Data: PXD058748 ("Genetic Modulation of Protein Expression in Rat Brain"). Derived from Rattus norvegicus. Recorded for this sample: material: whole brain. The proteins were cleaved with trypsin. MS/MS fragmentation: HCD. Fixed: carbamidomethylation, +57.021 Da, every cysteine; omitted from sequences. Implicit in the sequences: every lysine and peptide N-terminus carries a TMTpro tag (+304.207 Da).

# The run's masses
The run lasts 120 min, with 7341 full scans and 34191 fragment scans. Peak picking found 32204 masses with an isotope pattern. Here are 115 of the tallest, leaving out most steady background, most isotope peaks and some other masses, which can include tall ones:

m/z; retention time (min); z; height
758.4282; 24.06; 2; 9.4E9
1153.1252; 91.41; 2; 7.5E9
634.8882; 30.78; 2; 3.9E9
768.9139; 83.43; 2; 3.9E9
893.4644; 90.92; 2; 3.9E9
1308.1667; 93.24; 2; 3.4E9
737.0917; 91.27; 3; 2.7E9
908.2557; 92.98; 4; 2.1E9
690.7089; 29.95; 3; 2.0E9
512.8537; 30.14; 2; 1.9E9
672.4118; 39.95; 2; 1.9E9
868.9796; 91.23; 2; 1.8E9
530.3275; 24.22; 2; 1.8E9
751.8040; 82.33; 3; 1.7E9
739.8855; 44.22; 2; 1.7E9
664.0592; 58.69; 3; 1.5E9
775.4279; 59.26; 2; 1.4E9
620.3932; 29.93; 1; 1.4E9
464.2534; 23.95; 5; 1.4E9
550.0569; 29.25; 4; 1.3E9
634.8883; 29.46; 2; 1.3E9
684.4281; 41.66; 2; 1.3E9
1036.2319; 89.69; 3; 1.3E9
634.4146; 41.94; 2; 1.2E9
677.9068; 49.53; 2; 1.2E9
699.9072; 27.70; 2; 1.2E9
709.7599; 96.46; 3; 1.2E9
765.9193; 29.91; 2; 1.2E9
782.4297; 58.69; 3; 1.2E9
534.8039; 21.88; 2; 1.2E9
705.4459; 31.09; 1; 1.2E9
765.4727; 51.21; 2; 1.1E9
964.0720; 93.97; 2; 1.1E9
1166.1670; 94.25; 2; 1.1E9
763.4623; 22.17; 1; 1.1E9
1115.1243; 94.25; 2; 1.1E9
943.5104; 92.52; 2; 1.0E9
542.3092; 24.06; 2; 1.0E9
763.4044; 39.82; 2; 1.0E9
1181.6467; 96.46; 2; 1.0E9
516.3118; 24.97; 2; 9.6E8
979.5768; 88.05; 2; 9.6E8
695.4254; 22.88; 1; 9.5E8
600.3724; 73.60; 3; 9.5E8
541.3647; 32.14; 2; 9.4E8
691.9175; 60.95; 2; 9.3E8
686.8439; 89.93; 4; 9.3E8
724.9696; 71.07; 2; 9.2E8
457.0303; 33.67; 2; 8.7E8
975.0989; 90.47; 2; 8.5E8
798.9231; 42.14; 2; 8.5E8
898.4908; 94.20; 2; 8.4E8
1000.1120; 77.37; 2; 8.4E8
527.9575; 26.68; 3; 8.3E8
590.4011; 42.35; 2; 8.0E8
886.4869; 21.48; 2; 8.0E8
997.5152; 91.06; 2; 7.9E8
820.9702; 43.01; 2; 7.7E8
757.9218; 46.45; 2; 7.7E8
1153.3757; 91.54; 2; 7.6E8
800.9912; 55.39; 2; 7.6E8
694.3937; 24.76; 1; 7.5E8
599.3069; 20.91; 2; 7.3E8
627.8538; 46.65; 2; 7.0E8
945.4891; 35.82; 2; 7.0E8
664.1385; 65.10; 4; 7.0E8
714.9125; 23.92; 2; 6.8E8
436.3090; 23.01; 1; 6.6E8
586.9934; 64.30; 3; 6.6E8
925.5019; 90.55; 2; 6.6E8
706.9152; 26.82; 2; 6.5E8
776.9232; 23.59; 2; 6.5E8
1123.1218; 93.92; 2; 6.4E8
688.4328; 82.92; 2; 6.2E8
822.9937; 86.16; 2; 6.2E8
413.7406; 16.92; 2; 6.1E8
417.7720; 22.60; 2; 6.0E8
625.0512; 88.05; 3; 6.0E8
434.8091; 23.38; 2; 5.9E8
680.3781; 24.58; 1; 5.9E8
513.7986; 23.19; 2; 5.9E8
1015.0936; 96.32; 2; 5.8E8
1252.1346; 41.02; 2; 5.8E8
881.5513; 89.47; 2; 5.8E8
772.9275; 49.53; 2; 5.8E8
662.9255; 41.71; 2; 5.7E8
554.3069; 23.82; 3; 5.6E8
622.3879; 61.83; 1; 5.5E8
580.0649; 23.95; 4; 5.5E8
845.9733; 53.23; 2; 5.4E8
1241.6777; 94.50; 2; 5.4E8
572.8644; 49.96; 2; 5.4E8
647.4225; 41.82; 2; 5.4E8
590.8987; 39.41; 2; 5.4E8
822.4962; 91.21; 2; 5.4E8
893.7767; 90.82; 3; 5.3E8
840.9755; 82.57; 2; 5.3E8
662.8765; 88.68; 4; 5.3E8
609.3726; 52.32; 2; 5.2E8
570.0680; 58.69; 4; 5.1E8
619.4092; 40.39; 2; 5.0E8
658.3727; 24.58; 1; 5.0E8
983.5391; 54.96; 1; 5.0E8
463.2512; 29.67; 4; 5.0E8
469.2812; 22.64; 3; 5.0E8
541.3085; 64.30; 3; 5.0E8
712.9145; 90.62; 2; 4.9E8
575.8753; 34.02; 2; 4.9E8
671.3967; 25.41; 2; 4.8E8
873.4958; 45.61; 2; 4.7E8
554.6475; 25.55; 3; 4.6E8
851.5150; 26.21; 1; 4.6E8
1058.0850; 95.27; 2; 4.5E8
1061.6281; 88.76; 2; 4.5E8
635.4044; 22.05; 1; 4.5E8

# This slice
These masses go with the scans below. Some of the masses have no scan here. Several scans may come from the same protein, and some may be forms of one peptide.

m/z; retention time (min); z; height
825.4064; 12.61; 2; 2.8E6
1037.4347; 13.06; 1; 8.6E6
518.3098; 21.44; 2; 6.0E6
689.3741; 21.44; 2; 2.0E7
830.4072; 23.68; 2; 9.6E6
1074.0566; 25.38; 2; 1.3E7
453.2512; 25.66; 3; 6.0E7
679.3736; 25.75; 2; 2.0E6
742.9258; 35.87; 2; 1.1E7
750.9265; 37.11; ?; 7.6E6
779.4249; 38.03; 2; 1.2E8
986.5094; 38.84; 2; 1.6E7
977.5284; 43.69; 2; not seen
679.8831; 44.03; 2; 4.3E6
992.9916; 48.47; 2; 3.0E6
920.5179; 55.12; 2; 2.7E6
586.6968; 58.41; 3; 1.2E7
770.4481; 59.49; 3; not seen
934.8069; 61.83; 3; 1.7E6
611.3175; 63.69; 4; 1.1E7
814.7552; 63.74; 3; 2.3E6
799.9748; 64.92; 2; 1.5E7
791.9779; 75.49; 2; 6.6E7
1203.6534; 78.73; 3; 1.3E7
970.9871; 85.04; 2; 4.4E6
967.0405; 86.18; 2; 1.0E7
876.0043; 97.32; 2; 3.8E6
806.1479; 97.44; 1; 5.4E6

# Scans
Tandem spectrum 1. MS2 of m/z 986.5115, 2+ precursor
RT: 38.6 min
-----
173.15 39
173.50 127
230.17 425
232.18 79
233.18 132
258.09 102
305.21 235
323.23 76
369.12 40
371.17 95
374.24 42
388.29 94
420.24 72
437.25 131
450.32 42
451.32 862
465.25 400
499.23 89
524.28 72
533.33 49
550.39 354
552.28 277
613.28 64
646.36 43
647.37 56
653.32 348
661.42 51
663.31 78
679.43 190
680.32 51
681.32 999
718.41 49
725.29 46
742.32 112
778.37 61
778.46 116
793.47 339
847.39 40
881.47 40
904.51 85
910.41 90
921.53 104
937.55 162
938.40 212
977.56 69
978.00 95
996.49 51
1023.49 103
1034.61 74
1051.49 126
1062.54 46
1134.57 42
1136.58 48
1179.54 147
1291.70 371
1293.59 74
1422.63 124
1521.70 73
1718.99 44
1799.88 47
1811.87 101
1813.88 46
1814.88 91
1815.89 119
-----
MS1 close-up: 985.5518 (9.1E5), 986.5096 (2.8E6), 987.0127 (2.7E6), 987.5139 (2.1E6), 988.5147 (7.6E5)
Best candidate: CSEPCLQNEVK, probability 0.99
Protein: Metabotropic glutamate receptor 2 (Grm2, P31421)
Ion assignments: {"b3": 681.32, "y1": 451.32, "b1": 465.25, "y8": 1291.70, "y2": 550.39, "a3": 653.32, "y4": 793.47, "b2": 552.28, "intact tag": 305.21, "b5": 938.40, "y3": 679.43, "b7": 1179.54, "a1": 437.25, "b6": 1051.49, "b9": 1422.63, "int PCLQNE": 742.32, "y5": 921.53, "a6": 1023.49, "int PC": 258.09, "int PCL": 371.17, "precursor-NH3^2+": 978.00, "a5": 910.41, "int PCLQ": 499.23, "y5-NH3": 904.51, "b3-H2O": 663.31, "y6": 1034.61, "b8": 1293.59, "b10": 1521.70, "a2": 524.28, "int PCLQN": 613.28, "b4": 778.37, "y3-H2O": 661.42, "y8^2+": 646.36}

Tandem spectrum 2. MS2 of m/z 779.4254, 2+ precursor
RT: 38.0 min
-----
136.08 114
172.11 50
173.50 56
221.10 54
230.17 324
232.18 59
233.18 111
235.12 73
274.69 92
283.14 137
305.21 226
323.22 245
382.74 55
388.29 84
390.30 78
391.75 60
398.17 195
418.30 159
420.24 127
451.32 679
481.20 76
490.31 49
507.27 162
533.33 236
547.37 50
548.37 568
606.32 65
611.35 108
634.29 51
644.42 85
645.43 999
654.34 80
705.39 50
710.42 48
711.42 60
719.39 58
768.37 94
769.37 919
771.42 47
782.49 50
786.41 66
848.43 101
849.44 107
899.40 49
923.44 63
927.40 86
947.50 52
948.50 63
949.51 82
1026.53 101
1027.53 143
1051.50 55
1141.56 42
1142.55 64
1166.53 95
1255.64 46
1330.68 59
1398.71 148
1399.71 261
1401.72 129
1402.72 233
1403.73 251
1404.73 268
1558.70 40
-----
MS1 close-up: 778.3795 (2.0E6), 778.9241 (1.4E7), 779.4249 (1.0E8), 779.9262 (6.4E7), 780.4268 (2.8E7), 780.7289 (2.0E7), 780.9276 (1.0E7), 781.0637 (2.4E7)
Best candidate: LDGEEVCK, probability 0.99
Protein: Drebrin (Dbn1, Q07266)
Ion assignments: {"y1": 451.32, "b2": 533.33, "intact tag": 305.21, "b1": 418.30, "y2": 611.35, "b5 isotope": 849.44, "b5": 848.43, "a1": 390.30, "b4": 719.39, "b6": 947.50, "y3": 710.42}

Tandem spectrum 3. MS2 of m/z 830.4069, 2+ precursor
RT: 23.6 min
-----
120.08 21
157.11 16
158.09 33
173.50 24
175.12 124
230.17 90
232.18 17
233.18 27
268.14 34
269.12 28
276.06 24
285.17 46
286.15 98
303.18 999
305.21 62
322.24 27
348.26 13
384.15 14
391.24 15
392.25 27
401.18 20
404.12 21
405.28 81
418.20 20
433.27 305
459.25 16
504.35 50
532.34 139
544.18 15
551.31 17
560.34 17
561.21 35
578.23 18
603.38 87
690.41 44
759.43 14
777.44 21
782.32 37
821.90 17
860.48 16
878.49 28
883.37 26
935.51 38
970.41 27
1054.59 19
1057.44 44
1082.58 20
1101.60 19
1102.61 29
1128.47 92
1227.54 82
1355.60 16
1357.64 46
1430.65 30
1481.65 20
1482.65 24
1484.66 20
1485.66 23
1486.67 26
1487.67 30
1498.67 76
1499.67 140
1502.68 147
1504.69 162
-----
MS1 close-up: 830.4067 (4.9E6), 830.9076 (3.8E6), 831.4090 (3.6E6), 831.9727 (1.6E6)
Best candidate: QVASSTGFCDQR, probability 0.99
Protein: Dystrophin (Dmd, P11530)
Ion assignments: {"y2": 303.18, "b1": 433.27, "b2": 532.34, "y1": 175.12, "y2-NH3": 286.15, "y10": 1128.47, "b3": 603.38, "y11": 1227.54, "a1": 405.28, "intact tag": 305.21, "a2": 504.35, "b10": 1357.64, "y2-H2O": 285.17, "y9": 1057.44, "b4": 690.41, "b7": 935.51, "y6": 782.32, "y4-NH3": 561.21, "y1-NH3": 158.09, "b6": 878.49, "y8": 970.41, "y7": 883.37, "int CD": 276.06, "int CDQ": 404.12, "b5": 777.44, "immonium F": 120.08, "y3": 418.20, "b8": 1082.58, "y3-NH3": 401.18, "a8": 1054.59, "y4": 578.23, "precursor-NH3^2+": 821.90, "y1-H2O": 157.11, "b6-H2O": 860.48, "b5-H2O": 759.43}

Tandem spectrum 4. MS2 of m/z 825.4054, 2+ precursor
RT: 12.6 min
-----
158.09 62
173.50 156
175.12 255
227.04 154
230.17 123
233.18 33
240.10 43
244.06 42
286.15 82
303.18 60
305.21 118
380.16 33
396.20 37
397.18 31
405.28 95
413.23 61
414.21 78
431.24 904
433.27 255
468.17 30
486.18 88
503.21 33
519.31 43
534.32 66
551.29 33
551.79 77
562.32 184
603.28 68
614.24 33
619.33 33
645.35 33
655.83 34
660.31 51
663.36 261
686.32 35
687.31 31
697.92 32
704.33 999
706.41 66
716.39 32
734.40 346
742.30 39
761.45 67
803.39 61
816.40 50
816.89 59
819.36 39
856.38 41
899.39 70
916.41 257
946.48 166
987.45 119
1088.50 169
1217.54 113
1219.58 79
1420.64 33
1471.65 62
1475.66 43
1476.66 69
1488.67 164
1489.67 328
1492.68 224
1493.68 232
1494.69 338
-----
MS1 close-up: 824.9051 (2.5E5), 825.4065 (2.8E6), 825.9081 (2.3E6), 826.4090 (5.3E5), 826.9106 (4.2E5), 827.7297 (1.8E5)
Best candidate: QETAPDTGDQQR, probability 0.99
Protein: Lipopolysaccharide-responsive and beige-like anchor protein (Lrba, A0A0G2JYR4)
Ion assignments: {"y6": 704.33, "y3": 431.24, "b4": 734.40, "b3": 663.36, "y8": 916.41, "b1": 433.27, "y1": 175.12, "b2": 562.32, "y10": 1088.50, "b6": 946.48, "y9": 987.45, "intact tag": 305.21, "y11": 1217.54, "a1": 405.28, "int PDTGD": 486.18, "y2-NH3": 286.15, "b9": 1219.58, "y3-NH3": 414.21, "y8-NH3": 899.39, "y5": 603.28, "a4": 706.41, "a2": 534.32, "y1-NH3": 158.09, "y3-H2O": 413.23, "y2": 303.18, "precursor-NH3^2+": 816.89, "precursor-H2O^2+": 816.40, "y7": 819.36, "y6-H2O": 686.32, "b3-H2O": 645.35, "int PDTGDQ": 614.24, "b4-H2O": 716.39, "y6-NH3": 687.31}

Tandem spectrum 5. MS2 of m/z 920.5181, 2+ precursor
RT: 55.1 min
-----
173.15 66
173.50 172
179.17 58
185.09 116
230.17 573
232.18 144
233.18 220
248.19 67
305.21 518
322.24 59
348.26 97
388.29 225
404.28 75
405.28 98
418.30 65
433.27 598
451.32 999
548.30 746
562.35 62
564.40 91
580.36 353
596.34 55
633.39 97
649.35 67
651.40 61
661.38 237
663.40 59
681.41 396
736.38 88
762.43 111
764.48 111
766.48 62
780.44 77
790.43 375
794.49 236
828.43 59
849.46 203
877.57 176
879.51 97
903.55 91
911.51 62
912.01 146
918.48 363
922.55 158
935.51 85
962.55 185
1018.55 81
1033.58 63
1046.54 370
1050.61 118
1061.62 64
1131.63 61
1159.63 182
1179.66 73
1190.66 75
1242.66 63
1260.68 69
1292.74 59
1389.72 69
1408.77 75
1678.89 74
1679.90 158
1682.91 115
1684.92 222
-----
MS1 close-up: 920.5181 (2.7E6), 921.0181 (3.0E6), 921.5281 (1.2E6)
Best candidate: QDLEQQLTEK, probability 0.99
Protein: Golgin subfamily A member 1 (Golga1, A6JEW1)
Ion assignments: {"y1": 451.32, "b2": 548.30, "b1": 433.27, "intact tag": 305.21, "y3": 681.41, "b4": 790.43, "b6": 1046.54, "b5": 918.48, "y2": 580.36, "b3": 661.38, "y4": 794.49, "b7": 1159.63, "y5": 922.55, "precursor-NH3^2+": 912.01, "y6": 1050.61, "a4": 762.43, "a1": 405.28, "a3": 633.39, "a6": 1018.55, "y7": 1179.66, "b9": 1389.72, "b8": 1260.68, "y6-NH3": 1033.58, "b8-H2O": 1242.66, "y2-H2O": 562.35, "precursor-H2O^2+": 911.51, "a7": 1131.63, "y3-H2O": 663.40, "y8": 1292.74}

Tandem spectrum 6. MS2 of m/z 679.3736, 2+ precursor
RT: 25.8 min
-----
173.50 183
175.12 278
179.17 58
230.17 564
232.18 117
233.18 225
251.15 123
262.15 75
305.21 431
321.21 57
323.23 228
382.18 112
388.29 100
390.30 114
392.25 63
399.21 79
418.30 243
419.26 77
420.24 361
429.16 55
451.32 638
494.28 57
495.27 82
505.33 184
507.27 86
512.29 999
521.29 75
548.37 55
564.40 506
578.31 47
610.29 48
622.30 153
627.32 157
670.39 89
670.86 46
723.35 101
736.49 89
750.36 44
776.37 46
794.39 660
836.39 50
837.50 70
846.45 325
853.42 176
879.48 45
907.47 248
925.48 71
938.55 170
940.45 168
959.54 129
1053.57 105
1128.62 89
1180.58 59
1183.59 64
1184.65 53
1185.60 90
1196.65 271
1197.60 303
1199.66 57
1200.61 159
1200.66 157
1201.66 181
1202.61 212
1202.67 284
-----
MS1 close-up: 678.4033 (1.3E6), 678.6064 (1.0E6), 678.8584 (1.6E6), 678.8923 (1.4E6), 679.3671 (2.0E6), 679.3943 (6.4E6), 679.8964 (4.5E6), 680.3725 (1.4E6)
Best candidate: LSPEDIHSR, probability 0.99
Protein: Tyrosine-protein phosphatase non-receptor type substrate 1 (Sirpa, P97710)
Ion assignments: {"y4": 512.29, "intact tag": 305.21, "b5": 846.45, "y1": 175.12, "b1": 418.30, "b2": 505.33, "y7": 853.42, "y8": 940.45, "y5": 627.32, "b6": 959.54, "a1": 390.30, "y3-NH3": 382.18, "y4-NH3": 495.27, "y3": 399.21, "y2": 262.15, "y4-H2O": 494.28, "int SPED": 429.16, "y7-NH3": 836.39, "y5-NH3": 610.29, "precursor-NH3^2+": 670.86}

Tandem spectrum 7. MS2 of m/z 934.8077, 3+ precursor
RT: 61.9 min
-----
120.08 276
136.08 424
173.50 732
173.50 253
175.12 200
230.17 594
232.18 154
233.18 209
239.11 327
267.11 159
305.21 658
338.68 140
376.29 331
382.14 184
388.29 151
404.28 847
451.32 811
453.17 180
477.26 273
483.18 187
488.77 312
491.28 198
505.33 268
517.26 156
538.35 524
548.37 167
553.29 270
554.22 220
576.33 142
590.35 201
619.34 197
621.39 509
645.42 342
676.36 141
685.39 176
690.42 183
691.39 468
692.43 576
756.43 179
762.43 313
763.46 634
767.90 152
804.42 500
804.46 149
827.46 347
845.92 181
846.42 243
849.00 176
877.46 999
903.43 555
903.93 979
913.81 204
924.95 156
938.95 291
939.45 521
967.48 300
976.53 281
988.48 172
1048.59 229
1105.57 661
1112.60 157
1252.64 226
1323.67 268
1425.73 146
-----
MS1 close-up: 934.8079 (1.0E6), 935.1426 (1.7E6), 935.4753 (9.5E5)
Best candidate: VTGEADVEFATHEDAVAAM[Oxidation]SK, probability 0.99
Protein: Heterogeneous nuclear ribonucleoprotein H (Hnrnph1, Q8VHV7)
Ion assignments: {"b6": 877.46, "b14^2+ isotope": 903.93, "b1": 404.28, "y1": 451.32, "b8": 1105.57, "intact tag": 305.21, "y5-CH4SO": 763.46, "y4-CH4SO": 692.43, "b14^2+": 903.43, "y2": 538.35, "b15^2+ isotope": 939.45, "y3-CH4SO": 621.39, "b4": 691.39, "y5": 827.46, "a1": 376.29, "b5": 762.43, "b15^2+": 938.95, "b7": 976.53, "immonium F": 120.08, "b2": 505.33, "b10": 1323.67, "b13^2+ isotope": 846.42, "y8-CH4SO": 1048.59, "b9": 1252.64, "int THED": 483.18, "int HED": 382.14, "b13^2+": 845.92, "int HEDA": 453.17, "y4": 756.43, "y3": 685.39, "b16^2+": 988.48, "y8": 1112.60}

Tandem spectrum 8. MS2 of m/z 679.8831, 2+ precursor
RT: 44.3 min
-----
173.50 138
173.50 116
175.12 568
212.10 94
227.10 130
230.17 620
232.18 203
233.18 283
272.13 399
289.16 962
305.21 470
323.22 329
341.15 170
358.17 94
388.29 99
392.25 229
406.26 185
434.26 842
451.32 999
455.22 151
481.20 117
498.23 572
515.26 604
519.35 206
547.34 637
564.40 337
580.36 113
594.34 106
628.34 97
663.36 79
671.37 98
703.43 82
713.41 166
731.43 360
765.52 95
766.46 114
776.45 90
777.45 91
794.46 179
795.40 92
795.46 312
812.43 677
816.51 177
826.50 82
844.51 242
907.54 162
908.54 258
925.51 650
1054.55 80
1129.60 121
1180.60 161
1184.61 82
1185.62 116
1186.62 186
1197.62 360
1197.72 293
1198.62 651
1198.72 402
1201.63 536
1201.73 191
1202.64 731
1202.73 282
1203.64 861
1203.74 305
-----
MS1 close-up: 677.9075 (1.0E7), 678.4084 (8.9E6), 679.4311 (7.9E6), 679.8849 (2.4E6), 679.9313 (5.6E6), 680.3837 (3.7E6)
Best candidate: ELPSIPENR, probability 0.99
Protein: DENN domain containing 1A (Dennd1a, A0ABK0LPF5)
Ion assignments: {"y2": 289.16, "b1": 434.26, "y7": 812.43, "y8": 925.51, "b2": 547.34, "y4": 515.26, "y4-NH3": 498.23, "y1": 175.12, "intact tag": 305.21, "y2-NH3": 272.13, "b4": 731.43, "b5": 844.51, "a2": 519.35, "a1": 406.26, "a5": 816.51, "int PEN": 341.15, "b4-H2O": 713.41, "precursor-NH3^2+": 671.37, "y5": 628.34, "y7-NH3": 795.40, "a4": 703.43, "b5-H2O": 826.50}

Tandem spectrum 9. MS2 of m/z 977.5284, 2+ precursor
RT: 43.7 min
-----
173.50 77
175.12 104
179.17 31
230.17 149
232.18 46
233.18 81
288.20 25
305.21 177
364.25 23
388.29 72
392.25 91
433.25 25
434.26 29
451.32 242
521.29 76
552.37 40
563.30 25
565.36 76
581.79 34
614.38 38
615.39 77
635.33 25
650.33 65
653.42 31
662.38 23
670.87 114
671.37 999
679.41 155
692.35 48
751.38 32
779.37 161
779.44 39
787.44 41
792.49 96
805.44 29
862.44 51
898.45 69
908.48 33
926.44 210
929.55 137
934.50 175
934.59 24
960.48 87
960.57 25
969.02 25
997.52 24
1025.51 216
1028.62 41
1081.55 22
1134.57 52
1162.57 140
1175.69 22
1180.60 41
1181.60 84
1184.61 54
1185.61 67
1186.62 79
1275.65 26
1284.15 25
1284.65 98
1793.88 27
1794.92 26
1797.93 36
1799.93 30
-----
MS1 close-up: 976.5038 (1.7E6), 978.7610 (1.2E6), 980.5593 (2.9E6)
Best candidate: SEEEFVHINNK, probability 0.99
Protein: Lysine--tRNA ligase (Kars1, Q5XIM7)
Ion assignments: {"y1": 451.32, "b6": 1025.51, "b5": 926.44, "intact tag": 305.21, "b4": 779.37, "y3": 679.41, "b7": 1162.57, "y5": 929.55, "y4": 792.49, "b1": 392.25, "y2": 565.36, "b2": 521.29, "a5": 898.45, "b3": 650.33, "a7": 1134.57, "y6": 1028.62, "b7^2+": 581.79, "a4": 751.38, "b8": 1275.65, "precursor-NH3^2+": 969.02, "a6": 997.52, "y3-NH3": 662.38, "a1": 364.25, "y7": 1175.69}

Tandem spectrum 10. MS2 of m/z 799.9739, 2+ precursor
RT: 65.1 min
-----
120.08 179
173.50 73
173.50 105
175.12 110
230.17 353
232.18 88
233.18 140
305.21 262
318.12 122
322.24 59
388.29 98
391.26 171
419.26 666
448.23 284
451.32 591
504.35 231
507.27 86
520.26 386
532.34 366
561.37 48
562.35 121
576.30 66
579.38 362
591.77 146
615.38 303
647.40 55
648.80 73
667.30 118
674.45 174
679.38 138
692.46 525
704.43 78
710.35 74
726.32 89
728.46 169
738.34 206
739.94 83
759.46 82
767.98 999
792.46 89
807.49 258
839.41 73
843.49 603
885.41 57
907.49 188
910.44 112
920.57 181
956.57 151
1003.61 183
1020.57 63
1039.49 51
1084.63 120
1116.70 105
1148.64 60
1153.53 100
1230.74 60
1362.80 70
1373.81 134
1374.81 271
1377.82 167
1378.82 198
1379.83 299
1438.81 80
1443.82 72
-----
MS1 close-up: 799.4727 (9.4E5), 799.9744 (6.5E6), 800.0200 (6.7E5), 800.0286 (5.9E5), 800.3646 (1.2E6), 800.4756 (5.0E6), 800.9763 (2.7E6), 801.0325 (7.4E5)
Best candidate: NLM[Oxidation]IDIQK, probability 0.99
Protein: Cell adhesion molecule 1 (Cadm1, Q6AYP5)
Ion assignments: {"precursor-CH4SO^2+": 767.98, "b1": 419.26, "b5-CH4SO": 843.49, "y1": 451.32, "y3": 692.46, "b2": 532.34, "y2": 579.38, "b3-CH4SO": 615.38, "intact tag": 305.21, "y4": 807.49, "a2": 504.35, "b5": 907.49, "y6-CH4SO": 1003.61, "y5": 920.57, "y3-H2O": 674.45, "a1": 391.26, "b4-CH4SO": 728.46, "b6-CH4SO": 956.57, "b3": 679.38, "y2-NH3": 562.35, "b7-CH4SO": 1084.63, "y7-CH4SO": 1116.70, "b4": 792.46, "b6": 1020.57, "b7": 1148.64, "y2-H2O": 561.37}

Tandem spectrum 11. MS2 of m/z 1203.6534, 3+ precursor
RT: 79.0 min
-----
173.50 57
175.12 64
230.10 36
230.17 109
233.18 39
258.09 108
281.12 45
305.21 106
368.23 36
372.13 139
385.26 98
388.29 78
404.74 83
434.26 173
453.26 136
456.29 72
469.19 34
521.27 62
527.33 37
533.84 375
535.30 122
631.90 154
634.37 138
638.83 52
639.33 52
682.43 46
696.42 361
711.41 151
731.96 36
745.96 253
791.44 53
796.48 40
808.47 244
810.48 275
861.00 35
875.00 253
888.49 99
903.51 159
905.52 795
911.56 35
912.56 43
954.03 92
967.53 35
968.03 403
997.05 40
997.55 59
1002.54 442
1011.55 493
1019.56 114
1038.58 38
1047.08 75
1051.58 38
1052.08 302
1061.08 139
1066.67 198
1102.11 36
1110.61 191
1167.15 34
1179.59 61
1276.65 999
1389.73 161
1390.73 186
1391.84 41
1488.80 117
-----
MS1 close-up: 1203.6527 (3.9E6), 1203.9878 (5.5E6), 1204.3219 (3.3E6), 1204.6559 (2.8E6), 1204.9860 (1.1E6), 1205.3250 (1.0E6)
Best candidate: ETVKPVEVEEGESVVLPCNPPPSAAPLR, probability 0.99
Protein: Neural cell adhesion molecule L1 (L1cam, Q05695)
Ion assignments: {"y12": 1276.65, "y9": 905.52, "b13^2+": 1011.55, "y10-NH3": 1002.54, "b12^2+": 968.03, "b4^2+": 533.84, "b7^2+": 696.42, "b14-H2O^2+": 1052.08, "b9^2+": 810.48, "b8^2+": 745.96, "b10^2+": 875.00, "y8": 808.47, "b4": 1066.67, "b15^2+": 1110.61, "y13 isotope": 1390.73, "b1": 434.26, "y13": 1389.73, "b11^2+": 903.51, "b6^2+": 631.90, "y7": 711.41, "b14^2+": 1061.08, "int PCN": 372.13, "b3": 634.37, "y9^2+": 453.26, "b2": 535.30, "y14": 1488.80, "y10": 1019.56, "int PC": 258.09, "intact tag": 305.21, "y9-NH3": 888.49, "y3": 385.26, "y8^2+": 404.74, "y4": 456.29, "y1": 175.12, "int PPPSAA": 521.27, "y11": 1179.59, "y8-NH3": 791.44, "y12^2+ isotope": 639.33, "y12^2+": 638.83, "b7": 1391.84, "y5": 527.33, "y3-NH3": 368.23, "int PC-CO": 230.10, "int PCNP": 469.19, "b16^2+": 1167.15}

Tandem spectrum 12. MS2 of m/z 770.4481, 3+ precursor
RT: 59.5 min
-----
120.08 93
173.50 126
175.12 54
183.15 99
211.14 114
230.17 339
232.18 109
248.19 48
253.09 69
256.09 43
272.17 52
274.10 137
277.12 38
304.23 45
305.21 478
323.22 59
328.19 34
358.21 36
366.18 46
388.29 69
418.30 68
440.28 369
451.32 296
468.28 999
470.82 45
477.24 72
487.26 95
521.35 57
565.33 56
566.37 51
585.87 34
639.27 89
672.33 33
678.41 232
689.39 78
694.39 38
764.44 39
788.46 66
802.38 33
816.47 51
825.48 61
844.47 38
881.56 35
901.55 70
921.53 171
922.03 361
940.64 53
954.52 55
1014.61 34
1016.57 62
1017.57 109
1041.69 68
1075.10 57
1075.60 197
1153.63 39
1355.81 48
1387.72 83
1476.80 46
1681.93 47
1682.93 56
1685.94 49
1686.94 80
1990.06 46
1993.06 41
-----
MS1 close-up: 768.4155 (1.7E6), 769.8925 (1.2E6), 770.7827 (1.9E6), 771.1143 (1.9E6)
Best candidate: YPLFEGQETGKK, probability 0.99
Protein: Glycine--tRNA ligase (Gars1, Q5I0G4)
Ion assignments: {"b1": 468.28, "intact tag": 305.21, "a1": 440.28, "y11^2+ isotope": 922.03, "y1": 451.32, "b3": 678.41, "y11^2+": 921.53, "int PL": 211.14, "int PL-CO": 183.15, "int PLFE": 487.26, "immonium F": 120.08, "y4": 1041.69, "b4": 825.48, "y4^2+": 521.35, "b2": 565.33, "b5": 954.52, "y3": 940.64, "y9^2+": 816.47, "y7": 1355.81, "y3^2+": 470.82, "precursor-H2O^3+": 764.44, "int FE": 277.12, "int PLF": 358.21, "y5^2+": 585.87, "int PLFEGQ": 672.33}

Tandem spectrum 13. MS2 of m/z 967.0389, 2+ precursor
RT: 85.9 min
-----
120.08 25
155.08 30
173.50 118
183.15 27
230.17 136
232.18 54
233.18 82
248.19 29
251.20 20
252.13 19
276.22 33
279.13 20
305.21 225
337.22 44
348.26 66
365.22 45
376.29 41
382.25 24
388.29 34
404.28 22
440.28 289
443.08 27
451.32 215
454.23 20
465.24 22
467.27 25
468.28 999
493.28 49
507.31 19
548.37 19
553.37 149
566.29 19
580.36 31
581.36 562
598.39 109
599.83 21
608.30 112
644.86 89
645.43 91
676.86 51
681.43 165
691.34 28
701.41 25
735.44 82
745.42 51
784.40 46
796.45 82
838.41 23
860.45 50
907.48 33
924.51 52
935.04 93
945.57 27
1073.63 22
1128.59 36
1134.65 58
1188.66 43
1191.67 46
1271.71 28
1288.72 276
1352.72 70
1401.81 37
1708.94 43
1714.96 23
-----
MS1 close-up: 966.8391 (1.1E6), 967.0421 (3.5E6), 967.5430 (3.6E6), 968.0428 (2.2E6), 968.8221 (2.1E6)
Best candidate: YLPGPLQDM[Oxidation]FK, probability 0.99
Protein: Complexin-1 (Cplx1, P63041) (or a close relative)
Ion assignments: {"b1": 468.28, "b2": 581.36, "a1": 440.28, "y9-CH4SO": 1288.72, "intact tag": 305.21, "y1": 451.32, "y3-CH4SO": 681.43, "a2": 553.37, "int PGPLQD": 608.30, "y2": 598.39, "precursor-CH4SO^2+": 935.04, "y9-CH4SO^2+": 644.86, "b4": 735.44, "y4-CH4SO": 796.45, "y9": 1352.72, "y7-CH4SO": 1134.65, "y5-CH4SO": 924.51, "y3": 745.42, "y9^2+": 676.86, "y4": 860.45, "int PGPLQ": 493.28, "y8-CH4SO": 1191.67, "int LPGP": 365.22, "b8": 1188.66, "y10-CH4SO": 1401.81, "int PG": 155.08, "b6": 945.57, "immonium F": 120.08, "b7": 1073.63, "y7^2+": 599.83, "int PLQD": 454.23, "int PGP": 252.13}

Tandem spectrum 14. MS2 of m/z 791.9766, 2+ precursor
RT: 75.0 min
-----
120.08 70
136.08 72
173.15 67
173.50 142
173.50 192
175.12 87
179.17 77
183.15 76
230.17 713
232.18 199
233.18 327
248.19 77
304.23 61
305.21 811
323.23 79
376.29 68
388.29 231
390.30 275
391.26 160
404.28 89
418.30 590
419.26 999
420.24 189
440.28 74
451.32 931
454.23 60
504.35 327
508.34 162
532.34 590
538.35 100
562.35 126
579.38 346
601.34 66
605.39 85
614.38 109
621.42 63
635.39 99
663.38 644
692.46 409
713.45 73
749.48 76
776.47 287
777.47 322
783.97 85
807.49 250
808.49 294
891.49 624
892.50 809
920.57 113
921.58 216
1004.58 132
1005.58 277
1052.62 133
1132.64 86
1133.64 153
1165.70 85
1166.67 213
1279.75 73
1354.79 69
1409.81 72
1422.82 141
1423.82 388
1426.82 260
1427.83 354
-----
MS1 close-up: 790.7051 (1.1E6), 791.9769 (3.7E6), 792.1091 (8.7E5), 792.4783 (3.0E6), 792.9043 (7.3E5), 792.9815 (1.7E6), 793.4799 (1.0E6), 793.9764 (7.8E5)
Relative to scan 10, the neutral mass is about 15.99 Da lighter. Shared peaks include that scan's b1, b2, y1, y2, y3, y4 and y5. Moved by the same mass: scan 10's b3 to 663.38, b4 to 776.47, b5 to 891.49, b6 to 1004.58, b7 to 1132.64.
Best candidate: NLMIDIQK, probability 0.99
Protein: Cell adhesion molecule 1 (Cadm1, Q6AYP5)
Ion assignments: {"b1": 419.26, "y1": 451.32, "intact tag": 305.21, "b3": 663.38, "b5": 891.49, "b2": 532.34, "y3": 692.46, "y2": 579.38, "a2": 504.35, "b4": 776.47, "y4": 807.49, "a1": 391.26, "b6": 1004.58, "y2-NH3": 562.35, "y5": 920.57, "a3": 635.39, "b7": 1132.64}

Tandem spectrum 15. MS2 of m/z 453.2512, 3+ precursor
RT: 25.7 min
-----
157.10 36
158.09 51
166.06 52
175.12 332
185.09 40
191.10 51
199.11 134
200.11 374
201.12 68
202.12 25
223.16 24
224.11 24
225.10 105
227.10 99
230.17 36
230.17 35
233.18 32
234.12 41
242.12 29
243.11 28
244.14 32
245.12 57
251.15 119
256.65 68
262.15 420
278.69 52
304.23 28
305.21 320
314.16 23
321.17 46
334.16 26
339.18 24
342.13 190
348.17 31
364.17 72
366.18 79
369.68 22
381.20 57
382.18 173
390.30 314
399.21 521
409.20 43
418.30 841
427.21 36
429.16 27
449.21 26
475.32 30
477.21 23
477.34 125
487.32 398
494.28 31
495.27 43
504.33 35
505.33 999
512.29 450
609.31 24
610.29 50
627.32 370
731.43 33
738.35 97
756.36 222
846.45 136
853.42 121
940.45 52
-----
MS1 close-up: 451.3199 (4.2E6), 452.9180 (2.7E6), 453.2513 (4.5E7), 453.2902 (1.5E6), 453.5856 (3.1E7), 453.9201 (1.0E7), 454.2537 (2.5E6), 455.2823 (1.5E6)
The same neutral mass as scan 6, in a different charge state and at about the same time. Recurring here: that scan's b5, y1, y2, y3, y4, y5, y7 and y8.
Best candidate: LSPEDIHSR, probability 0.99
Protein: Tyrosine-protein phosphatase non-receptor type substrate 1 (Sirpa, P97710)
Ion assignments: {"b2": 505.33, "b1": 418.30, "y3": 399.21, "y4": 512.29, "y2": 262.15, "b2-H2O": 487.32, "y3^2+": 200.11, "y5": 627.32, "y1": 175.12, "intact tag": 305.21, "a1": 390.30, "y6": 756.36, "int PED": 342.13, "y3-NH3": 382.18, "b5": 846.45, "int PE-CO": 199.11, "a2": 477.34, "y7": 853.42, "int IH": 251.15, "int HS": 225.10, "int PE": 227.10, "y6-H2O": 738.35, "int DIH": 366.18, "y4^2+": 256.65, "y3-H2O": 381.20, "y2-NH3": 245.12, "y8": 940.45, "y3-H2O^2+": 191.10, "y1-NH3": 158.09, "y5-NH3": 610.29, "y4-NH3": 495.27, "int SP": 185.09, "y7^2+": 427.21, "int SP-CO": 157.10, "b4": 731.43, "y2-H2O": 244.14, "y4-H2O": 494.28, "int SPED": 429.16, "int IH-CO": 223.16, "y5-H2O": 609.31, "y5^2+": 314.16, "y6-H2O^2+": 369.68}

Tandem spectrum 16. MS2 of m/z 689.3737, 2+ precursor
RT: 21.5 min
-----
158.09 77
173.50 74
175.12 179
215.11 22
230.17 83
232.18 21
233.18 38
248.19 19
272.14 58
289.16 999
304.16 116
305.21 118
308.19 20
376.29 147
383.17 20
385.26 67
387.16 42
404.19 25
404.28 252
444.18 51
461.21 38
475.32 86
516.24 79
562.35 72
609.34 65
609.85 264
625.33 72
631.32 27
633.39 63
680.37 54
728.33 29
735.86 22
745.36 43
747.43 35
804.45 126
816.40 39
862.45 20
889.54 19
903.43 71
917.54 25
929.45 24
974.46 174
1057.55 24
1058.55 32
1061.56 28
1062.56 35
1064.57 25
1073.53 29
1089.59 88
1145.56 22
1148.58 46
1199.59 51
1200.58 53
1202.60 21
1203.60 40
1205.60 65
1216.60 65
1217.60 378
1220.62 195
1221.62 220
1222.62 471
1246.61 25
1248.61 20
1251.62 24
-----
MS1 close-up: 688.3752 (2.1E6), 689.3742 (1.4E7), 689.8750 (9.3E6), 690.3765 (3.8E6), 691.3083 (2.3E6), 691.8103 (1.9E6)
Best candidate: VASAGGGIGDGGR, probability 0.99
Protein: Dynamin-1-like protein (Dnm1l, O35303)
Ion assignments: {"y3": 289.16, "b1": 404.28, "y1": 175.12, "y12": 974.46, "a1": 376.29, "b7": 804.45, "intact tag": 305.21, "b10": 1089.59, "b2": 475.32, "y1-NH3": 158.09, "b3": 562.35, "y11": 903.43, "b4": 633.39, "y3-NH3": 272.14, "precursor-H2O^2+": 680.37, "y5-NH3": 444.18, "y9": 745.36, "y4-NH3": 387.16, "y10": 816.40, "y5": 461.21, "b6": 747.43, "y9-NH3": 728.33, "y7": 631.32, "b8": 917.54, "y4": 404.19, "y2-NH3": 215.11, "a8": 889.54}

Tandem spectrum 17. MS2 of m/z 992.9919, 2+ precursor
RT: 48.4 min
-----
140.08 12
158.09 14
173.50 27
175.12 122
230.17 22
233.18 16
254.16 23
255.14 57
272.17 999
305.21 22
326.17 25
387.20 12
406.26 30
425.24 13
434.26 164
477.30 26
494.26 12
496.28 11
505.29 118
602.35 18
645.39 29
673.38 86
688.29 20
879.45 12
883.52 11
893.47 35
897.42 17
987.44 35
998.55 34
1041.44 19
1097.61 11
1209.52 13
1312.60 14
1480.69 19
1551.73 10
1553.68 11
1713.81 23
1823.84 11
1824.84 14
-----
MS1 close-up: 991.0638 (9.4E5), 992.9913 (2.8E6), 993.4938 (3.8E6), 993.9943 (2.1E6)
Best candidate: EAPAPLDVAEGEDDPR, probability 0.99
Protein: a variant or close relative of Inactive phospholipase C-like protein 1 (Plcl1, Q62688)
Ion assignments: {"y2": 272.17, "b1": 434.26, "y1": 175.12, "b2": 505.29, "b4": 673.38, "y2-NH3": 255.14, "y9": 987.44, "b7": 998.55, "a1": 406.26, "a4": 645.39, "a2": 477.30, "int PLD": 326.17, "b14": 1713.81, "y2-H2O": 254.16, "intact tag": 305.21, "y6": 688.29, "y14": 1480.69, "b3": 602.35, "y1-NH3": 158.09, "y12": 1312.60, "int PLDV": 425.24, "y3": 387.20, "int PAPLD": 494.26, "int PLDVA": 496.28, "b6": 883.52, "b8": 1097.61, "y15": 1551.73}

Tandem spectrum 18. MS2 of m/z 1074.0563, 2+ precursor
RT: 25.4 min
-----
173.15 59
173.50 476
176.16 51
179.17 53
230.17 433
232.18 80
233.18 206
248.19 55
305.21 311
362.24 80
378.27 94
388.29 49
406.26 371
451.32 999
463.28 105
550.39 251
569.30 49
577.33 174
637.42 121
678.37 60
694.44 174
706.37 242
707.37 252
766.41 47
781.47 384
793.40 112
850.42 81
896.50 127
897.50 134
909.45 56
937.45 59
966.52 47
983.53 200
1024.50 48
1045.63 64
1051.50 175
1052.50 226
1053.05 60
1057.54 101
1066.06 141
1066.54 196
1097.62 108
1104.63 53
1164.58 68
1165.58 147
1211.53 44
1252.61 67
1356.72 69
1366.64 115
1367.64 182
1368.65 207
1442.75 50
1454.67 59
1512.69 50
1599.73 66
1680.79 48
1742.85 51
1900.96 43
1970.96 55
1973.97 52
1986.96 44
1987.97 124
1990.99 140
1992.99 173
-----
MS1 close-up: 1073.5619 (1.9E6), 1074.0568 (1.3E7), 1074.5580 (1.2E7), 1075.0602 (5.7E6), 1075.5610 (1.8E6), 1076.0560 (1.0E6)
Best candidate: TGNESGSNLSDSGSVK, probability 0.99
Protein: CAP-Gly domain-containing linker protein 2 (Clip2, O55156)
Ion assignments: {"y1": 451.32, "y5": 781.47, "b1": 406.26, "intact tag": 305.21, "y2": 550.39, "b4": 706.37, "b8 isotope": 1052.50, "b11 2nd isotope": 1368.65, "y7": 983.53, "b11 isotope": 1367.64, "b8": 1051.50, "b3": 577.33, "y4": 694.44, "y6 isotope": 897.50, "y6": 896.50, "y3": 637.42, "b11": 1366.64, "b5": 793.40, "b2": 463.28, "a1": 378.27, "b6": 850.42, "b9": 1164.58, "a4": 678.37, "b7": 937.45, "a7": 909.45}

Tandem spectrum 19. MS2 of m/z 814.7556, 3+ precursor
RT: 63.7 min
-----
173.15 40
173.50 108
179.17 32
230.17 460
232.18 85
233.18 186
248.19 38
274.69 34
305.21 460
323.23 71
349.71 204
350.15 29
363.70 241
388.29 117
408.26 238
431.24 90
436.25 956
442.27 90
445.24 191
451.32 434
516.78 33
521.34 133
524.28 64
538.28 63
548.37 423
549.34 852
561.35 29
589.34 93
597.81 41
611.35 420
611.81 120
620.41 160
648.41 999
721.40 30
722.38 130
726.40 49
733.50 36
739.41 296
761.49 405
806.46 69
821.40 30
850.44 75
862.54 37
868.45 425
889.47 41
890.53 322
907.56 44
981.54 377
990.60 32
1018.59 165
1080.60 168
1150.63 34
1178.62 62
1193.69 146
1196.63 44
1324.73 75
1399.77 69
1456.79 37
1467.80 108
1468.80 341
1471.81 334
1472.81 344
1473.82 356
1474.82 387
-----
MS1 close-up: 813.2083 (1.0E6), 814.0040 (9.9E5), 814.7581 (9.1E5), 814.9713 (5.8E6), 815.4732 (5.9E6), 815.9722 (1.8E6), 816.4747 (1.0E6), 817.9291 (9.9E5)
Best candidate: HFHYWFVESQNDPK, probability 0.90
Protein: Carboxypeptidase (Ctsa, A6JXC2)
Ion assignments: {"intact tag": 305.21, "y1": 451.32, "y2": 548.37, "b3^2+": 363.70, "b4^2+": 445.24, "b6^2+": 611.81, "b2": 589.34, "b1": 442.27, "b5^2+": 538.28, "b3": 726.40, "b4": 889.47, "y2^2+": 274.69, "a2": 561.35}

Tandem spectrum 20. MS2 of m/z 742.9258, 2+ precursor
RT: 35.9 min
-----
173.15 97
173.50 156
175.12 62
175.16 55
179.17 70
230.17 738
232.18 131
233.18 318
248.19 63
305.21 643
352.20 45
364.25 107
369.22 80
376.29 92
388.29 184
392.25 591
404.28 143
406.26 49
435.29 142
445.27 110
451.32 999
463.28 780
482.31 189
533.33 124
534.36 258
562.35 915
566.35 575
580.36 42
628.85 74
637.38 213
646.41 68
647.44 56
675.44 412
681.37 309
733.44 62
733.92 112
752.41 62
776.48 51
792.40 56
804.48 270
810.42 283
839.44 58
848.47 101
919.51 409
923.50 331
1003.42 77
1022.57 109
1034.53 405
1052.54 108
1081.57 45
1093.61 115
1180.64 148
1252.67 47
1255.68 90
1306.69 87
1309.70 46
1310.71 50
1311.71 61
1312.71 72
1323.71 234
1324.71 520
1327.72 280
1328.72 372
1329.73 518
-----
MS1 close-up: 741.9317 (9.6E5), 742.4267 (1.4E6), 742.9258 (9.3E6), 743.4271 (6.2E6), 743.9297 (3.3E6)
Best candidate: SAVLEDDK, probability 0.99
Protein: Long-chain-fatty-acid--CoA ligase 1 (Acsl1, P18163)
Ion assignments: {"y1": 451.32, "b3": 562.35, "b2": 463.28, "intact tag": 305.21, "b1": 392.25, "y2": 566.35, "b4": 675.44, "b6": 919.51, "b7": 1034.53, "y5": 923.50, "y3": 681.37, "y4": 810.42, "b5": 804.48, "a3": 534.36, "a2": 435.29, "y7": 1093.61, "precursor-H2O^2+": 733.92, "b2-H2O": 445.27, "y6": 1022.57, "a1": 364.25, "a4": 647.44, "y4-H2O": 792.40, "a5": 776.48}

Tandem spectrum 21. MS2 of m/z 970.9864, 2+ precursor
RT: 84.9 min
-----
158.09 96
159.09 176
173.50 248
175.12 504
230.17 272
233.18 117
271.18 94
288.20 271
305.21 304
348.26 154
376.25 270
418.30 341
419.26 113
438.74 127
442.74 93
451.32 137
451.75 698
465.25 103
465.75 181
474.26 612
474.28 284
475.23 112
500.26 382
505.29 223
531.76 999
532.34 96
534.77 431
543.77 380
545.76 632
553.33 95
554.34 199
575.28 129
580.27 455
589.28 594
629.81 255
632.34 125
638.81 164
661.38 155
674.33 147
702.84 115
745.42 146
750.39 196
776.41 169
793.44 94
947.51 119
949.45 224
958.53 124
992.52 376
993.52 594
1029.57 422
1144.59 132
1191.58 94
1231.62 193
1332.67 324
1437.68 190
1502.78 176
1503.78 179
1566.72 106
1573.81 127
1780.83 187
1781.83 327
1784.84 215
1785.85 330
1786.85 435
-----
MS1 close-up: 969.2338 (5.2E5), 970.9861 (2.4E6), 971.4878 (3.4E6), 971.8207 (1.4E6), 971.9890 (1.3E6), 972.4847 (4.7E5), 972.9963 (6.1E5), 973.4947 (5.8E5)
Best candidate: AESNQDLEFEWLR, probability 0.99
Protein: Cell surface glycoprotein MUC18 (Mcam, Q9EPF2)
Ion assignments: {"y8-NH3^2+": 545.76, "y1": 175.12, "y7": 992.52, "intact tag": 305.21, "y3": 474.28, "y2": 288.20, "b1": 376.25, "b6": 949.45, "b2": 505.29, "y5": 750.39, "immonium W": 159.09, "a1": 348.26, "y1-NH3": 158.09, "y2-NH3": 271.18, "b8": 1191.58}

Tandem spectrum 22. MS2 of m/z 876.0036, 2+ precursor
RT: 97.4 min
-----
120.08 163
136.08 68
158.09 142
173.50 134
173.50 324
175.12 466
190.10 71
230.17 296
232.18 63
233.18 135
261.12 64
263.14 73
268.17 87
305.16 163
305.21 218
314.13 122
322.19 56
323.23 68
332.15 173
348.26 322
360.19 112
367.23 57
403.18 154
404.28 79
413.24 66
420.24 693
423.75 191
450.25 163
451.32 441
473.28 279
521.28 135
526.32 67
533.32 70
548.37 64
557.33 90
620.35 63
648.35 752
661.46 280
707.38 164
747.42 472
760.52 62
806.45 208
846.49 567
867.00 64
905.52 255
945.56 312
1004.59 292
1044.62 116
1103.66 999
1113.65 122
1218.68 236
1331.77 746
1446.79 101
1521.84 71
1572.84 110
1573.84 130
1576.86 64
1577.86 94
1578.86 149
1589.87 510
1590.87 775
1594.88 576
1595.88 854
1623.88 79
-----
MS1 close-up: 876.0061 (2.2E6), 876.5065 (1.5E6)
Best candidate: DLDVVVVSVAGAFR, probability 0.99
Protein: Atlastin-3 (Atl3, Q0ZHH6)
Ion assignments: {"y11": 1103.66, "b3": 648.35, "y13": 1331.77, "b1": 420.24, "b5": 846.49, "b4": 747.42, "y1": 175.12, "b6": 945.56, "y10": 1004.59, "y9": 905.52, "y12": 1218.68, "intact tag": 305.21, "y8": 806.45, "y7": 707.38, "immonium F": 120.08, "y4": 450.25, "y2-NH3": 305.16, "y1-NH3": 158.09, "y5": 521.28, "b8-H2O": 1113.65, "b7": 1044.62, "b2": 533.32, "int DVVV": 413.24, "precursor-H2O^2+": 867.00, "y6": 620.35, "y2": 322.19}

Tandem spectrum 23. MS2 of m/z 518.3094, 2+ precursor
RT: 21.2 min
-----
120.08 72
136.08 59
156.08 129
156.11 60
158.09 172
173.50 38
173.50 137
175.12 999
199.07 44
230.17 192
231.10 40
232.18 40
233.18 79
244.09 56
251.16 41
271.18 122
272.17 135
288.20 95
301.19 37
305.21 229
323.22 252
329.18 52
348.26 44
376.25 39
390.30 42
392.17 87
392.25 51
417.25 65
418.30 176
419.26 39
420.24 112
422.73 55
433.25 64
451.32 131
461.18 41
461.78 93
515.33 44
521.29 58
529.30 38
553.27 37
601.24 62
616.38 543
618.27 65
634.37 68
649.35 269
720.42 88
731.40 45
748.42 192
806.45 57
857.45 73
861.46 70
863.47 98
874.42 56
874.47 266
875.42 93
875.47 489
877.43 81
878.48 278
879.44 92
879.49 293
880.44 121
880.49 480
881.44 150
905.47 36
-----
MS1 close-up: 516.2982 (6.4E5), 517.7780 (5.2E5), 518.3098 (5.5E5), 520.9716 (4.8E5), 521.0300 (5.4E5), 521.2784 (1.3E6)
Best candidate: DTAGVIR, probability 0.90
Protein: Protein phosphatase 1 regulatory subunit 12A (Ppp1r12a, Q10728)
Ion assignments: {"y1": 175.12, "y6": 616.38, "b4": 649.35, "intact tag": 305.21, "b5": 748.42, "y1-NH3": 158.09, "y2-NH3": 271.18, "b1": 420.24, "y2": 288.20, "a5": 720.42, "b2": 521.29, "int TAGV": 329.18, "a1": 392.25, "y5": 515.33}

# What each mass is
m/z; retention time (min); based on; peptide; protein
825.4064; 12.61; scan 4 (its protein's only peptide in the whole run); QETAPDTGDQQR; Lrba (rests on one peptide)
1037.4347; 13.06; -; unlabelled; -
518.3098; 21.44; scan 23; DTAGVIR; Ppp1r12a
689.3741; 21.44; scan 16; VASAGGGIGDGGR; Dnm1l
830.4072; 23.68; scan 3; QVASSTGFCDQR; Dmd
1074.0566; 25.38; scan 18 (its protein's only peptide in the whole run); TGNESGSNLSDSGSVK; Clip2 (rests on one peptide)
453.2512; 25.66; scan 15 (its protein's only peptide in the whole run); LSPEDIHSR; Sirpa (rests on one peptide)
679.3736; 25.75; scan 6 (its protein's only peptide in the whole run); LSPEDIHSR; Sirpa (rests on one peptide)
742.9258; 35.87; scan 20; SAVLEDDK; Acsl1
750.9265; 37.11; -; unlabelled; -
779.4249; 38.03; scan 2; LDGEEVCK; Dbn1
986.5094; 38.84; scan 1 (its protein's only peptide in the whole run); CSEPCLQNEVK; Grm2 (rests on one peptide)
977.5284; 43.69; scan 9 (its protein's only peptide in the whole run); SEEEFVHINNK; Kars1 (rests on one peptide)
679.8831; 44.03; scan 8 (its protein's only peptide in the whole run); ELPSIPENR; Dennd1a (rests on one peptide)
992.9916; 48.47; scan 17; EAPAPLDVAEGEDDPR; a variant or close relative of Plcl1
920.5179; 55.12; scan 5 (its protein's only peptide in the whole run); QDLEQQLTEK; Golga1 (rests on one peptide)
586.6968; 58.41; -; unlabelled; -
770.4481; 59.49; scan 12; YPLFEGQETGKK; Gars1
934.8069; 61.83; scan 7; VTGEADVEFATHEDAVAAM[Oxidation]SK; Hnrnph1
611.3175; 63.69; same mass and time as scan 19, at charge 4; HFHYWFVESQNDPK; Ctsa
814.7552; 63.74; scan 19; HFHYWFVESQNDPK; Ctsa
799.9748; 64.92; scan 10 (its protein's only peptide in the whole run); NLM[Oxidation]IDIQK; Cadm1 (rests on one peptide)
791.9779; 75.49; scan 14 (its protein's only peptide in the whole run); NLMIDIQK; Cadm1 (rests on one peptide)
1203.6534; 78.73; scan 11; ETVKPVEVEEGESVVLPCNPPPSAAPLR; L1cam
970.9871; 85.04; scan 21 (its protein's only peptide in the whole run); AESNQDLEFEWLR; Mcam (rests on one peptide)
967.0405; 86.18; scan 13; YLPGPLQDM[Oxidation]FK; Cplx1 (or a close relative)
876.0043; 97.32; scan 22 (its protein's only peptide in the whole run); DLDVVVVSVAGAFR; Atl3 (rests on one peptide)
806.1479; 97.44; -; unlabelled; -